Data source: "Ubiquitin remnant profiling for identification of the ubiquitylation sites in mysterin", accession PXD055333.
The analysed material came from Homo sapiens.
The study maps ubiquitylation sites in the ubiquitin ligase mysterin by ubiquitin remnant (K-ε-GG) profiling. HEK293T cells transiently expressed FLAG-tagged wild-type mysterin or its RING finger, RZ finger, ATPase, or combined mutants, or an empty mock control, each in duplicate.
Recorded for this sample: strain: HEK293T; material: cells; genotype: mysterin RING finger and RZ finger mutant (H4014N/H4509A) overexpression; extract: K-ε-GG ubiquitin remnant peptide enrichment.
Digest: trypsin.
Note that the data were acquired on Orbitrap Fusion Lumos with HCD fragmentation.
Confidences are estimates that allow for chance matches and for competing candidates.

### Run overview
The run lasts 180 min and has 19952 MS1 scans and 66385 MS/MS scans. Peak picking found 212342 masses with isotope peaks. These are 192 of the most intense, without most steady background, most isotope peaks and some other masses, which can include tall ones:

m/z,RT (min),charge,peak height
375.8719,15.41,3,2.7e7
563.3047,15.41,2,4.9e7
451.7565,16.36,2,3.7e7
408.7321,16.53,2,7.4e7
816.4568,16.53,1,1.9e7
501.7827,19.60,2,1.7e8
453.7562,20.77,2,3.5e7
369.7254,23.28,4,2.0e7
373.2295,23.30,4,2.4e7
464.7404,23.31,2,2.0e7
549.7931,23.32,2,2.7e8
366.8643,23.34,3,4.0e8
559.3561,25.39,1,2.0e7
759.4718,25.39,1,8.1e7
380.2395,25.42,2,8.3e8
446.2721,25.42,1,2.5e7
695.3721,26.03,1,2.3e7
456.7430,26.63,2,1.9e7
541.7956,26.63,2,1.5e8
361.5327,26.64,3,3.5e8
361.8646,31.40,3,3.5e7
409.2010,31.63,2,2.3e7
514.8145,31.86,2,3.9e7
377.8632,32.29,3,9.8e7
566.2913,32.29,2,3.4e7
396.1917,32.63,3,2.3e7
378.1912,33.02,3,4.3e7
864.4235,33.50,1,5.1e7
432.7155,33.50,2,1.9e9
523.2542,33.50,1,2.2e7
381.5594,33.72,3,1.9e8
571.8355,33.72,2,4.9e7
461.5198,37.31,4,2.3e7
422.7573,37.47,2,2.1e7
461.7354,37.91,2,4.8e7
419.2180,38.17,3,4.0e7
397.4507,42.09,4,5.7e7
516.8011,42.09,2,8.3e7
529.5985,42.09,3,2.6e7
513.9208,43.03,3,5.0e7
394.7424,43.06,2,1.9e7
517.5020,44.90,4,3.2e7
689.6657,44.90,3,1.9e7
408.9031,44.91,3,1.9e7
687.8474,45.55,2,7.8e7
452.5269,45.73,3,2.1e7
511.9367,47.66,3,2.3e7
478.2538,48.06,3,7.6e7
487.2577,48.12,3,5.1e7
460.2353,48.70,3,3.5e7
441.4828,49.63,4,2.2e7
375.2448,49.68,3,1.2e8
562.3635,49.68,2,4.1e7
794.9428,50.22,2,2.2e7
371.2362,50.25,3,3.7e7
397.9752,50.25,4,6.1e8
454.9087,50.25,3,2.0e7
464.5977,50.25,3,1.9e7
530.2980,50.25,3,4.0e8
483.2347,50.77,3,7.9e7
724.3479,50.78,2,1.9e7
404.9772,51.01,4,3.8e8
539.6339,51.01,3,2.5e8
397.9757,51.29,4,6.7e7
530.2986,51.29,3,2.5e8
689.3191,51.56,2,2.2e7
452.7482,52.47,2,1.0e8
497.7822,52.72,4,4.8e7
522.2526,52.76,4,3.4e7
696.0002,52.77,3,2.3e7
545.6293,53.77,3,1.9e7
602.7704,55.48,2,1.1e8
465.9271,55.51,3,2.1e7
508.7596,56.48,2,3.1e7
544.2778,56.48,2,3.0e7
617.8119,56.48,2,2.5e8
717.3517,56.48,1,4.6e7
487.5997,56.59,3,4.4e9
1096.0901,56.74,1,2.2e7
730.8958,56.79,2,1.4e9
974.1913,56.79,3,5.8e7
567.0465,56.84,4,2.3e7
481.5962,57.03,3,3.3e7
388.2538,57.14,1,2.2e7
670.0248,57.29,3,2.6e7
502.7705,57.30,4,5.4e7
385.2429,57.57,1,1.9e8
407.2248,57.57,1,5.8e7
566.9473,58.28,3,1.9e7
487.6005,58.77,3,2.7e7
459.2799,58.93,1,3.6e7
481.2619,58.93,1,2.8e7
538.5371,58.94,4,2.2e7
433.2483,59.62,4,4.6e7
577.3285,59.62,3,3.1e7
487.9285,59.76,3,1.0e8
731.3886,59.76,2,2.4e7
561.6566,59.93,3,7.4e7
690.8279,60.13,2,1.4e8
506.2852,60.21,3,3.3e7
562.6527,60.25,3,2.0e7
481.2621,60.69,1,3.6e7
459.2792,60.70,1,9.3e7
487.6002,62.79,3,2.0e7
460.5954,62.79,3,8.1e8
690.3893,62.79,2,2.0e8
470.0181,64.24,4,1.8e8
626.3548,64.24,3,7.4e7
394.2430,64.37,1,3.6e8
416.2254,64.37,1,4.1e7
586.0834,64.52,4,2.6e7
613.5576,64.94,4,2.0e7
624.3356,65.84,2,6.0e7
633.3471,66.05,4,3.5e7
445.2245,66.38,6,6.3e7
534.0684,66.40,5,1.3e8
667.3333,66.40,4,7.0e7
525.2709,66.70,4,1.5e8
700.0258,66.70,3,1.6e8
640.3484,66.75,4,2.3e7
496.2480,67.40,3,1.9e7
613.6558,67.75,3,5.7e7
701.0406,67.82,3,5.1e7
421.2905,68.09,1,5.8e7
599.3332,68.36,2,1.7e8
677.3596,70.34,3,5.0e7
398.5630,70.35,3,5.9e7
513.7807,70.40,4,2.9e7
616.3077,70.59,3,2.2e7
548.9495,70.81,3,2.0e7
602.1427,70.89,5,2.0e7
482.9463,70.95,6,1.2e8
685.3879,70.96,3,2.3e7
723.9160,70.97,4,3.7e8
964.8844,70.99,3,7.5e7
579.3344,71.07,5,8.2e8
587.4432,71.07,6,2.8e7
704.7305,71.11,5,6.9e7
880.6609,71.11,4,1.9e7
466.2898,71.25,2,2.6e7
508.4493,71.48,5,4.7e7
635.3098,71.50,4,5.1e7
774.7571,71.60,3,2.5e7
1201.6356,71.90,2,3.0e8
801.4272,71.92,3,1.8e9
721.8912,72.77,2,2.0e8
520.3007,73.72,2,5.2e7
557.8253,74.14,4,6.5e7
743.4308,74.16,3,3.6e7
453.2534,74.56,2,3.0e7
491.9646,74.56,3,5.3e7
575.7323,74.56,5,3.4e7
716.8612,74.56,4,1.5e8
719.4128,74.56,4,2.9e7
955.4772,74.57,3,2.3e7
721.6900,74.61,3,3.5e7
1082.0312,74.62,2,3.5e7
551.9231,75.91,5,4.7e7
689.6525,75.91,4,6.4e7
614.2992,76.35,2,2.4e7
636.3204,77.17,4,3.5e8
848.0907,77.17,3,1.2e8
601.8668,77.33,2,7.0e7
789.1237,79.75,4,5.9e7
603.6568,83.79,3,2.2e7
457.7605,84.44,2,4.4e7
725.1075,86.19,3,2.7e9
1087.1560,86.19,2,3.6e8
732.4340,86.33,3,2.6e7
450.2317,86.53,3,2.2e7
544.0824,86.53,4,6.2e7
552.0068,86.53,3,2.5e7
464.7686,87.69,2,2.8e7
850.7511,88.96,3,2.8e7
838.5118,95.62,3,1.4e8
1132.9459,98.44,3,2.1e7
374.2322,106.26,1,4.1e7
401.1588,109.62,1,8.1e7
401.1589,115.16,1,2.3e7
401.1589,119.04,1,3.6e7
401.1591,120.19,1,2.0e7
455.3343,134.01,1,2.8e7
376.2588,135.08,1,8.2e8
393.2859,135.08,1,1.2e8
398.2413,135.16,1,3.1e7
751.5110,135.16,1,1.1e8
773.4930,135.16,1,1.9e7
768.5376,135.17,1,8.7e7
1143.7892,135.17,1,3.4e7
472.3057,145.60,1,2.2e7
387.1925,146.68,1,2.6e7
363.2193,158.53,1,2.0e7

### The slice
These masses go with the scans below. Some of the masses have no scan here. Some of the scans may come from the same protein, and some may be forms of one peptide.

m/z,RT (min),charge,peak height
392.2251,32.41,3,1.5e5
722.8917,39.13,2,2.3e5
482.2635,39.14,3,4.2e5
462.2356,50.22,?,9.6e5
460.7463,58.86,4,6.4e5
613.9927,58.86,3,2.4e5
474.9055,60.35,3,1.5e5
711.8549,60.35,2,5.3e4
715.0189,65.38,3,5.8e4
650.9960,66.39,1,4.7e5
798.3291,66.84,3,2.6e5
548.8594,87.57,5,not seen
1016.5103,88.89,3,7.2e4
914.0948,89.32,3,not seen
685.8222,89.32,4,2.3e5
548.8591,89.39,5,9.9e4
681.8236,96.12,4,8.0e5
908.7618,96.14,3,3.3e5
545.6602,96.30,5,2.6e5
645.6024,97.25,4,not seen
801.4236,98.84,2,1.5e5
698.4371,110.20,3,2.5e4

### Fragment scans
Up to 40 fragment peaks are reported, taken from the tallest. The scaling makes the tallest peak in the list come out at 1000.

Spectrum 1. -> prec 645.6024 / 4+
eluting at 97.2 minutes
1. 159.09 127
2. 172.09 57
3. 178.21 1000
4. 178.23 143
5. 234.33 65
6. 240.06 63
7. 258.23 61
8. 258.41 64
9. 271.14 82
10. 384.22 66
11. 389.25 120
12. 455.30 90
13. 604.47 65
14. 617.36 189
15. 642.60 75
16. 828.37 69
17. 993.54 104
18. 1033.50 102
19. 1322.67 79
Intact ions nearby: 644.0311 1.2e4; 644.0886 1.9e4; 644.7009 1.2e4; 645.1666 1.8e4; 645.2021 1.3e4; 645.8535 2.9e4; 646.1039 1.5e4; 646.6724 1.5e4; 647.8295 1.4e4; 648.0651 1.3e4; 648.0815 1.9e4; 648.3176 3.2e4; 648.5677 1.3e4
Peptide call: VK[GG]IPEELKPWLVDDWDLITR
How sure: possible, 55%
Other possibilities: VKIPEELK[GG]PWLVDDWDLITR (unlikely, 5%)
The site of the modification is ambiguous.
Identified fragments under the best match:
imm W 159.09
y3 389.25
b3 455.30
y5 617.36
y8 1033.50

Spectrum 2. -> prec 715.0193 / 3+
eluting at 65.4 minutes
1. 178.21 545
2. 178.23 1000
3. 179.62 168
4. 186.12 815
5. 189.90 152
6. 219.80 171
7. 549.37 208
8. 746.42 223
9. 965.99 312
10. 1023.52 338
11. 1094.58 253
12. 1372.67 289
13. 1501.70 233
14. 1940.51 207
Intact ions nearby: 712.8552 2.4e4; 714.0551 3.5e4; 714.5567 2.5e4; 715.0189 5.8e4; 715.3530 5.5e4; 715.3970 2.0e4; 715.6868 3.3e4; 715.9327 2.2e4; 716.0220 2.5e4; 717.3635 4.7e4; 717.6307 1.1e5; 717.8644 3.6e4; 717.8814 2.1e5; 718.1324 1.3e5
Peptide call: NVDSILEDYANYK[GG]K[GG]SR
How sure: possible, 40%
Identified fragments:
a2 186.12
y4 746.42
y6 1023.52
y7 1094.58
y9 1372.67
y10 1501.70

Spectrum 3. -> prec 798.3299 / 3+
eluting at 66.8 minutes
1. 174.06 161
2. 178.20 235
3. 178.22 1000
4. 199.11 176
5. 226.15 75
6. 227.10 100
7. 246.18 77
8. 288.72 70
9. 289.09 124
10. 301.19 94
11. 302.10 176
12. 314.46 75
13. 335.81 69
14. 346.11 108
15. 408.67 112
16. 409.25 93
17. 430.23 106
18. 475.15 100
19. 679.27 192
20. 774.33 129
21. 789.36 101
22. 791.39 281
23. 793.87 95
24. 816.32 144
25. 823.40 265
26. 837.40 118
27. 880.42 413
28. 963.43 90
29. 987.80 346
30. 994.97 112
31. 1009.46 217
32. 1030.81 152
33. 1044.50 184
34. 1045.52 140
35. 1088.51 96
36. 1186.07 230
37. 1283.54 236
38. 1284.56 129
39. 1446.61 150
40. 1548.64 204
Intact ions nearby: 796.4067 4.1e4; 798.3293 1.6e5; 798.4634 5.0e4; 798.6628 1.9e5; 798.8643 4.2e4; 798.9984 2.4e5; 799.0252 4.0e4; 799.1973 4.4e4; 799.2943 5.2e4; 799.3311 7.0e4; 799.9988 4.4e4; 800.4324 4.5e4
Peptide call: [Acetyl]-MDGEEK[GG]TYGGC[Carbamidomethyl]EGPDAMYVK
How sure: confident, 99%
Identified fragments:
b1 174.06
y2 246.18
b2 289.09
DGE internal 302.10
b3 346.11
y3 409.25
b4 475.15
y14^2 774.33
y7 823.40
y8 880.42
y9 1009.46
y12 1283.54
y13 1446.61

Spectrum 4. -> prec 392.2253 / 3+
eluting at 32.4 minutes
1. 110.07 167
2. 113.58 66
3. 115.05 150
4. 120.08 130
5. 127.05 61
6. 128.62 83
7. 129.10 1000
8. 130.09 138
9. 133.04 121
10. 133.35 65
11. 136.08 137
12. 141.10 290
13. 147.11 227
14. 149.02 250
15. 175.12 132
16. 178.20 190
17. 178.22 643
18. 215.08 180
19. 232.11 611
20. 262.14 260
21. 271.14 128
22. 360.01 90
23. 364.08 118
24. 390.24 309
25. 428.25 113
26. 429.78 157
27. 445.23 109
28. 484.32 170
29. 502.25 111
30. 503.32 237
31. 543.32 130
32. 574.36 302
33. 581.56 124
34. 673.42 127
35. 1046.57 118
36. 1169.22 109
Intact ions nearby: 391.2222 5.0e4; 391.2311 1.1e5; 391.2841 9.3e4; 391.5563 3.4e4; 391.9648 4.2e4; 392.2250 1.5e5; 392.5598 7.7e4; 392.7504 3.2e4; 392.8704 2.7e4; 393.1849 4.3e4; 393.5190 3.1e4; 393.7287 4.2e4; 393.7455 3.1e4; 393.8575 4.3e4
Peptide call: C[Carbamidomethyl]VK[GG]VAIKDK
How sure: confident, 98%
Identified fragments:
y1-18 129.10
y1-17 130.09
a1 133.04
y1 147.11
a2 232.11
y2 262.14
y3 390.24
AIKD internal 428.25
b3 502.25
y4 503.32
y5 574.36
y6 673.42

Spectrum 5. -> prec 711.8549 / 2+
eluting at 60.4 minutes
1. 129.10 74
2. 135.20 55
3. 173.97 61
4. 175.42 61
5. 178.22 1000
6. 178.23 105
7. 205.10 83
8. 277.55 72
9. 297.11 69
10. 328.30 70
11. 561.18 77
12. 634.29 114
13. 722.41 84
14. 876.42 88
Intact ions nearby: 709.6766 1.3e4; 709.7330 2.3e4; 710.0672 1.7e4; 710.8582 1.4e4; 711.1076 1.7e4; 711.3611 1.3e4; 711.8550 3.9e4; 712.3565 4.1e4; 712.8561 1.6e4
Peptide call: FGAGTLK[GG]SLHYD
How sure: probable, 90%
Identified fragments:
b2 205.10
y2 297.11
y5 634.29
y6 876.42

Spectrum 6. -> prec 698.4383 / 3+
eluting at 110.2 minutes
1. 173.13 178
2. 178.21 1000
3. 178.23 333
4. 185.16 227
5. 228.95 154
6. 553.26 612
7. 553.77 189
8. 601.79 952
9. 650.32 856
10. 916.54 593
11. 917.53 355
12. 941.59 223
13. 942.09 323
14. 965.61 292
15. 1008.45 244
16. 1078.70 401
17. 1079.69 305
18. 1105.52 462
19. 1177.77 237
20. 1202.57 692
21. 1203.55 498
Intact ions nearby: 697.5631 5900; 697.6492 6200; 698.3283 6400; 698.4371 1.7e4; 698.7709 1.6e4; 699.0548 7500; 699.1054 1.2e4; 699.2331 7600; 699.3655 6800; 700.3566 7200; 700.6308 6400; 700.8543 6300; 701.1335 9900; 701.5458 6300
Peptide call: VLSSIRVPIIVPIMMLAIK
How sure: possible, 60%
Identified fragments:
a2 185.16
y8 916.54
b9 965.61
b10 1078.70
b11 1177.77

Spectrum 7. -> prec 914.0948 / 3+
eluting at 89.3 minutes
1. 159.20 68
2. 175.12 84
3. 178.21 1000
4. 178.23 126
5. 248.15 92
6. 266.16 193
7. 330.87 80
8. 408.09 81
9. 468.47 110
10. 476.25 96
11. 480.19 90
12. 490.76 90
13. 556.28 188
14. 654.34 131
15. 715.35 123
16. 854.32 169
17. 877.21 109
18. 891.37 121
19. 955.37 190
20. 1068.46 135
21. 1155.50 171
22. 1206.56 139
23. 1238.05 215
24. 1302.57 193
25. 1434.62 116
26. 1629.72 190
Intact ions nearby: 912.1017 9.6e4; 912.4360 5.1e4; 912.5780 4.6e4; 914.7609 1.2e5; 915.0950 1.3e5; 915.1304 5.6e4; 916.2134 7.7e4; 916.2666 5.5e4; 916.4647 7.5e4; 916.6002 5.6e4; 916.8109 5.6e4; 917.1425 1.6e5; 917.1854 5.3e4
Peptide call: HKPFVSHFMPVMFSLTWDM[Oxidation]AC[Carbamidomethyl]R
How sure: probable, 90%
Identified fragments:
y1 175.12
b2-18 248.15
b2 266.16
b8^2 490.76
b9^2 556.28
b11^2 654.34
PFVSHF internal 715.35
y6 854.32
y7 955.37
y8 1068.46
y9 1155.50
y20^2 1238.05
y10 1302.57
y13 1629.72

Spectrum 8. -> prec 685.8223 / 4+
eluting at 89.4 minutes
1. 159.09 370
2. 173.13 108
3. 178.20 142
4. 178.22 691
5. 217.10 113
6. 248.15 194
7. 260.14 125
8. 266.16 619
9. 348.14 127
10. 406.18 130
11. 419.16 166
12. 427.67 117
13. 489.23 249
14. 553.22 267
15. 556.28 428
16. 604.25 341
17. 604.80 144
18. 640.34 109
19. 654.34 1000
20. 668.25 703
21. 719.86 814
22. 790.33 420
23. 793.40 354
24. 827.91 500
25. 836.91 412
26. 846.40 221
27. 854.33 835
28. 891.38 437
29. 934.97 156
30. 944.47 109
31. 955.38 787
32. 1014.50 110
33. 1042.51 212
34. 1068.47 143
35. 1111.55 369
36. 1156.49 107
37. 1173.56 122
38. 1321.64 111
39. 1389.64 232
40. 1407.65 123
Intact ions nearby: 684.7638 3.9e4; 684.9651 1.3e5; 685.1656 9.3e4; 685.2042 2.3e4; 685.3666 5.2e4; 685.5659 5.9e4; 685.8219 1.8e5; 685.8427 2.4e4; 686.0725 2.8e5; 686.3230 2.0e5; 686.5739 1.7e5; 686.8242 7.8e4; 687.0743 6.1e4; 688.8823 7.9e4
Same neutral mass as scan 7, in a different charge state and at about the same time. Recurring here: scan 7's b2, b9^2, b11^2, y6, y7 and y8.
Peptide call: HKPFVSHFMPVMFSLTWDM[Oxidation]AC[Carbamidomethyl]R
How sure: confident, 99%
Identified fragments:
imm W 159.09
b2-18 248.15
b2 266.16
y3 406.18
y6-17^2 419.16
y6^2 427.67
y4-64 489.23
y4 553.22
b9^2 556.28
y5-64 604.25
b10^2 604.80
b11^2 654.34
y5 668.25
b12^2 719.86
y6-64 790.33
b13^2 793.40
b14-18^2 827.91
b14^2 836.91
y6 854.33
y7-64 891.38
b16-18^2 934.97
y7 955.38
y8 1068.47
b9 1111.55

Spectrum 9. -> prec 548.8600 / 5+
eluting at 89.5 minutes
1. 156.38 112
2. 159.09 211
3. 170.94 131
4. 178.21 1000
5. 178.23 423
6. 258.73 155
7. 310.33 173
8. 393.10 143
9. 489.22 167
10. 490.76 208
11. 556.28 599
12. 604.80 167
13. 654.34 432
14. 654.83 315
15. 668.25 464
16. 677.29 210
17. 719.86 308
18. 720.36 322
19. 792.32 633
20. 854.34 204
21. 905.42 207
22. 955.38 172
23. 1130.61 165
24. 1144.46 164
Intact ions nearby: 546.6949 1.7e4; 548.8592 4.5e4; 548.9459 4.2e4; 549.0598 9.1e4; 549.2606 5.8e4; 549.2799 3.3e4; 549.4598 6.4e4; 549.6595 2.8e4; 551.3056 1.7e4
The same neutral mass as scan 7, at another charge and at about the same time. The peaks in common include scan 7's b8^2, b9^2, b11^2, y6 and y7.
Peptide call: HKPFVSHFMPVMFSLTWDM[Oxidation]AC[Carbamidomethyl]R
How sure: probable, 90%
Identified fragments:
imm W 159.09
b8^2 490.76
b9^2 556.28
b10^2 604.80
b11^2 654.34
y5 668.25
b12^2 719.86
b12^2 13C 720.36
y6 854.34
y7 955.38

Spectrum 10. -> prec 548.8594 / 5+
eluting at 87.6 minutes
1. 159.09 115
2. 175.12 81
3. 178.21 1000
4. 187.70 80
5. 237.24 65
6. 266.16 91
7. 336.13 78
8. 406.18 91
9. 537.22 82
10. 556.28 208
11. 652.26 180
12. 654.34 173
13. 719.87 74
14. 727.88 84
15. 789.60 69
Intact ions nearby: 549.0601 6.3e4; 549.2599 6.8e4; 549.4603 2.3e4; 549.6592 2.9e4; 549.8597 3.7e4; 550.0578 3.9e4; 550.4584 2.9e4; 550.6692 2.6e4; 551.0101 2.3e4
Same neutral mass as scan 8, at another charge, but 2 min earlier. A modification may sit on another residue here, which would move the fragments between the two sites. Recurring here: scan 8's b2, b9^2, b11^2 and y3.
Peptide call: HKPFVSHFMPVM[Oxidation]FSLTWDMAC[Carbamidomethyl]R
How sure: probable, 85%
Identified fragments:
imm W 159.09
y1 175.12
b2 266.16
y3 406.18
y4 537.22
b9^2 556.28
y5 652.26
b11^2 654.34

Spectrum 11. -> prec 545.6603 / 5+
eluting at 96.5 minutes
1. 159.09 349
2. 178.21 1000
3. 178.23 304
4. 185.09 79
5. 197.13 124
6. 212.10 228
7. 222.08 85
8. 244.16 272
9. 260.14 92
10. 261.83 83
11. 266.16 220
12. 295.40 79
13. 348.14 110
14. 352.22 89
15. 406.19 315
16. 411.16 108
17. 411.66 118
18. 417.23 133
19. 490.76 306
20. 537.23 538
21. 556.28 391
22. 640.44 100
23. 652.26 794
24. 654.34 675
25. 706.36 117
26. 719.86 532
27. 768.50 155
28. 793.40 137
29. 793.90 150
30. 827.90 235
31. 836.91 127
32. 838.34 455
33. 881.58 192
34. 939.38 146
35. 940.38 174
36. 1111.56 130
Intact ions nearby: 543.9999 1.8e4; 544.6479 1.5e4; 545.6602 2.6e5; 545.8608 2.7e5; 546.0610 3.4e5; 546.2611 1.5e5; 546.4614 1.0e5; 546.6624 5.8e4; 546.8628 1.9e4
Compared with scan 8, this peptide measures about 15.99 Da lighter. Shared peaks include scan 8's b2, b9, b9^2, b11^2, b12^2, b13^2, b14^2 and y3. Moved by the same mass: scan 8's y4 to 537.23, y5 to 652.26, y6 to 838.34, y7 to 939.38.
Peptide call: HKPFVSHFMPVMFSLTWDMAC[Carbamidomethyl]R
How sure: confident, 99%
Identified fragments:
imm W 159.09
PV internal 197.13
b2 266.16
y3 406.19
y6-17^2 411.16
b7^2 417.23
b8^2 490.76
y4 537.23
b9^2 556.28
y5 652.26
b11^2 654.34
b12^2 719.86
b13^2 793.40
b13^2 13C 793.90
b14-18^2 827.90
b14^2 836.91
y6 838.34
y7 939.38
y7 13C 940.38
b9 1111.56

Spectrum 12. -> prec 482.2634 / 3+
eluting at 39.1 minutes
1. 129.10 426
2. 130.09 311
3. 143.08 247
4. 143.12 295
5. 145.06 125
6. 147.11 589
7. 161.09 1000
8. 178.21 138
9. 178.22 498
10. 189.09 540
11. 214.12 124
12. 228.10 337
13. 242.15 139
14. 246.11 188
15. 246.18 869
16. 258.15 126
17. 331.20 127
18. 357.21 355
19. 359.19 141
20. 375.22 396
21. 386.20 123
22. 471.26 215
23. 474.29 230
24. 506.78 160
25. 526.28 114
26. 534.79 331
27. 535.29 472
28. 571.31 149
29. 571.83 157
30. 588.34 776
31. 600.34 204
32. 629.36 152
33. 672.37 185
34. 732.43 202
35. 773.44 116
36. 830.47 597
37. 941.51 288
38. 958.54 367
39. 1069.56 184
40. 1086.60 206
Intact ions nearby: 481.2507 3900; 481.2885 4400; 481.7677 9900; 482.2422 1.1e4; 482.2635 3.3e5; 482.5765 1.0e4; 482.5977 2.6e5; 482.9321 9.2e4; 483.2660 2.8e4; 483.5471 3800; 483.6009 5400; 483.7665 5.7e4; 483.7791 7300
Peptide call: TSGLQQK[GG]NVEVK
How sure: confident, 99%
Identified fragments:
y1-18 129.10
y1-17 130.09
SG internal 145.06
y1 147.11
a2 161.09
b2 189.09
NV internal 214.12
b3-18 228.10
LQ internal 242.15
b3 246.11
y2 246.18
SGL internal 258.15
a4 331.20
y3-18 357.21
b4 359.19
y3 375.22
SGLQ internal 386.20
y7-17^2 471.26
y4 474.29
y8-18^2 534.79
y8-17^2 535.29
y5-17 571.31
y5 588.34
y9^2 600.34
y11^2 672.37
y6 830.47
y7-17 941.51
y7 958.54
y8-17 1069.56
y8 1086.60

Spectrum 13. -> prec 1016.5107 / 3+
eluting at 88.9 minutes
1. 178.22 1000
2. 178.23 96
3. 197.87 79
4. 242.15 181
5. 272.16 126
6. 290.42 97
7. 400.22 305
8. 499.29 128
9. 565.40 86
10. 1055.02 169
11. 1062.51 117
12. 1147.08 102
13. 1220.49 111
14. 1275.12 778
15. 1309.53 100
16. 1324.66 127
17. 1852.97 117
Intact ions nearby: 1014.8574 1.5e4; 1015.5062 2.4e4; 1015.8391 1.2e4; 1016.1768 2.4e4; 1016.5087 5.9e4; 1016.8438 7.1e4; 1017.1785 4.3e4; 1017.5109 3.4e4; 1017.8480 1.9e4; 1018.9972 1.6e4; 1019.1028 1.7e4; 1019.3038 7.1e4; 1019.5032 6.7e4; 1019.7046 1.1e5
Peptide call: SAIQVPTDLAQK[GG]FADTHSMPLFETSAK
How sure: possible, 50%
Other possibilities: SAIQVPTDLAQKFADTHSMPLFETSAK[GG] (unlikely, 10%)
The site of the modification is ambiguous.
Identified fragments under the best match:
b3 272.16
b4 400.22
b5 499.29
y22^2 1275.12
y23^2 1324.66

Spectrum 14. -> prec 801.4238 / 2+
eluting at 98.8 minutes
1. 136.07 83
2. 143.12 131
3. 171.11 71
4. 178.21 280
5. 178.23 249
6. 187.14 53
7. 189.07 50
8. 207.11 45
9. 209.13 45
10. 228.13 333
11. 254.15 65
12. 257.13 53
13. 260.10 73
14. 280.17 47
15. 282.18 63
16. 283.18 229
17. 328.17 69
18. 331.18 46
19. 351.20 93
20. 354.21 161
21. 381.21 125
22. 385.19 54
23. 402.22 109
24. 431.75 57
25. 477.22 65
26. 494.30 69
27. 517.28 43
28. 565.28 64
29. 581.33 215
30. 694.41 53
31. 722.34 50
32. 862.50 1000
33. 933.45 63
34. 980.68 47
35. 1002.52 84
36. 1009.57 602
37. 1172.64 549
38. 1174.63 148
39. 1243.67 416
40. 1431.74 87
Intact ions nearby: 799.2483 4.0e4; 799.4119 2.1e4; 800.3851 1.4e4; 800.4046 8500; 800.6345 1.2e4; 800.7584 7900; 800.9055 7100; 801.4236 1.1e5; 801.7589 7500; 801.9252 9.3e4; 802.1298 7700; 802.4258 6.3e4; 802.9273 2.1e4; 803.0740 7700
Peptide call: GLGMAYFPAISLSFK
How sure: confident, 99%
Identified fragments:
imm Y 136.07
a2 143.12
b2 171.11
GM internal 189.07
b3 228.13
GMA internal 260.10
PAI internal 282.18
y3 381.21
y8^2 431.75
y4 494.30
y5 581.33
y6 694.41
b7-18 722.34
y8 862.50
y9 1009.57
y10 1172.64
y11 1243.67
y13 1431.74

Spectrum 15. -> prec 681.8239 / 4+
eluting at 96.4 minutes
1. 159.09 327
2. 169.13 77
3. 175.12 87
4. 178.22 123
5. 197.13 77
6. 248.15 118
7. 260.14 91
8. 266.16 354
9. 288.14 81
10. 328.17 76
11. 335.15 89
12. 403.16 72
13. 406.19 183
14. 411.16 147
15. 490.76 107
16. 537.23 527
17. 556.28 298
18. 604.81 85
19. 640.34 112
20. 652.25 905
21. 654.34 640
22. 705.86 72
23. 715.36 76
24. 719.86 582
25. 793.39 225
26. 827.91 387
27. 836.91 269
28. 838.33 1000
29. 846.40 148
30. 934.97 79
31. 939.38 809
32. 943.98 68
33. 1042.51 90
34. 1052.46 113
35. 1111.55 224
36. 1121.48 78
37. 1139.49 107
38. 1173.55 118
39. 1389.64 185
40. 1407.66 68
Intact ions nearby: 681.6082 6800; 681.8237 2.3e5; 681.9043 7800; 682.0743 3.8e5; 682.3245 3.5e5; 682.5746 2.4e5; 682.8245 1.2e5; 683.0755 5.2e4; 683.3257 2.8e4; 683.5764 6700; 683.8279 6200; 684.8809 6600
Same neutral mass as scan 11, at another charge and at about the same time. Recurring here: scan 11's b12^2, b13^2, b14^2, y3, y4, y5, y6 and y7.
Peptide call: HKPFVSHFMPVMFSLTWDMAC[Carbamidomethyl]R
How sure: confident, 99%
Identified fragments:
imm W 159.09
PV-28 internal 169.13
y1 175.12
PV internal 197.13
b2-18 248.15
TW-28 internal 260.14
b2 266.16
TW internal 288.14
MPV internal 328.17
y2 335.15
TWD internal 403.16
y3 406.19
y6-17^2 411.16
b8^2 490.76
y4 537.23
b9^2 556.28
b10^2 604.81
y5 652.25
b11^2 654.34
PFVSHF internal 715.36
b12^2 719.86
b13^2 793.39
b14-18^2 827.91
b14^2 836.91
y6 838.33
b16-18^2 934.97
y7 939.38
b16^2 943.98
y8 1052.46
b9 1111.55
y9-18 1121.48
y9 1139.49

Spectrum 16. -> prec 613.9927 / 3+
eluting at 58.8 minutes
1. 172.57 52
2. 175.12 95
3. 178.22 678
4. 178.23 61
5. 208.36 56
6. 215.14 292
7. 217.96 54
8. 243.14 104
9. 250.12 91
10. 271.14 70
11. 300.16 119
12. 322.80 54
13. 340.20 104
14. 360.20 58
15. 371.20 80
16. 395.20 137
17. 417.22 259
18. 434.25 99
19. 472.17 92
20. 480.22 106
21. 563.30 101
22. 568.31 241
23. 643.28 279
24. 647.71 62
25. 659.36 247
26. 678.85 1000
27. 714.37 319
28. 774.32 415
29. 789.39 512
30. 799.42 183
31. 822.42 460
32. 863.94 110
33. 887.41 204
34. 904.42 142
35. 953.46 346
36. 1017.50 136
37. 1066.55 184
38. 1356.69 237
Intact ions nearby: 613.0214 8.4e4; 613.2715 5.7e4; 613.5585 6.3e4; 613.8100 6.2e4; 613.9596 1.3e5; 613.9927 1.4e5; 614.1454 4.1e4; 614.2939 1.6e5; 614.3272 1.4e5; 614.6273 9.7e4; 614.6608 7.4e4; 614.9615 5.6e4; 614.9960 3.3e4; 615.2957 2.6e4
Peptide call: IEGLAPK[GG]LDPEEMKR
How sure: confident, 99%
Identified fragments:
y1 175.12
a2 215.14
b2 243.14
b3 300.16
PK[GG] internal 340.20
y6^2 395.20
y3-17 417.22
y3 434.25
y4 563.30
PK[GG]LD internal 568.31
y10^2 678.85
y11^2 714.37
y6 789.39
y13^2 799.42
y14^2 863.94
y7-17 887.41
y7 904.42
y8 1017.50
y10 1356.69

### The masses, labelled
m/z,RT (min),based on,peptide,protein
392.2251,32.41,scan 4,C[Carbamidomethyl]VK[GG]VAIKDK,MORF4L1
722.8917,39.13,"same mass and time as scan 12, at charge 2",TSGLQQK[GG]NVEVK,MORF4L1
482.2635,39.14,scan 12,TSGLQQK[GG]NVEVK,MORF4L1
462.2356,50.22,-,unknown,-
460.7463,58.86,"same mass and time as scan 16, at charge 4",IEGLAPK[GG]LDPEEMKR,TOMM5
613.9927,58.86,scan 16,IEGLAPK[GG]LDPEEMKR,TOMM5
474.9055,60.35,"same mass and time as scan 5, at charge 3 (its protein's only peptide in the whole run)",FGAGTLK[GG]SLHYD,RABL3 (rests on one peptide)
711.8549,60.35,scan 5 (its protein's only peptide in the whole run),FGAGTLK[GG]SLHYD,RABL3 (rests on one peptide)
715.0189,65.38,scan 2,NVDSILEDYANYK[GG]K[GG]SR (only a guess),"MORF4L1, if the peptide is right"
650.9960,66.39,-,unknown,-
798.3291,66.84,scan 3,[Acetyl]-MDGEEK[GG]TYGGC[Carbamidomethyl]EGPDAMYVK,ELOC
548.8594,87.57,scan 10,HKPFVSHFMPVM[Oxidation]FSLTWDMAC[Carbamidomethyl]R,TUFM
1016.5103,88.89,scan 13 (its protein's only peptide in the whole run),SAIQVPTDLAQK[GG]FADTHSMPLFETSAK (uncertain),"RAB33B, if the peptide is right (rests on one peptide)"
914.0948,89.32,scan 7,HKPFVSHFMPVMFSLTWDM[Oxidation]AC[Carbamidomethyl]R,TUFM
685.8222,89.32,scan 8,HKPFVSHFMPVMFSLTWDM[Oxidation]AC[Carbamidomethyl]R,TUFM
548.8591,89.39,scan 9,HKPFVSHFMPVMFSLTWDM[Oxidation]AC[Carbamidomethyl]R,TUFM
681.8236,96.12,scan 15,HKPFVSHFMPVMFSLTWDMAC[Carbamidomethyl]R,TUFM
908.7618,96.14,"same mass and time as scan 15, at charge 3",HKPFVSHFMPVMFSLTWDMAC[Carbamidomethyl]R,TUFM
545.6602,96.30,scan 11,HKPFVSHFMPVMFSLTWDMAC[Carbamidomethyl]R,TUFM
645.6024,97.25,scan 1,VK[GG]IPEELKPWLVDDWDLITR (uncertain),"MORF4L1, if the peptide is right"
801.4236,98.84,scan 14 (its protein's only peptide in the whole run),GLGMAYFPAISLSFK,RNF123 (rests on one peptide)
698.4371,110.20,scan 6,VLSSIRVPIIVPIMMLAIK (uncertain),"AP3B1 (or a close relative), if the peptide is right"

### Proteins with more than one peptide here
- Scans 4 and 12: 2 peptides of Mortality factor 4-like protein 1 (MORF4L1, Q9UBU8). These scans cover residues 30-38 and 137-148 of its 362 residues. Scans 1 and 2 may belong here too.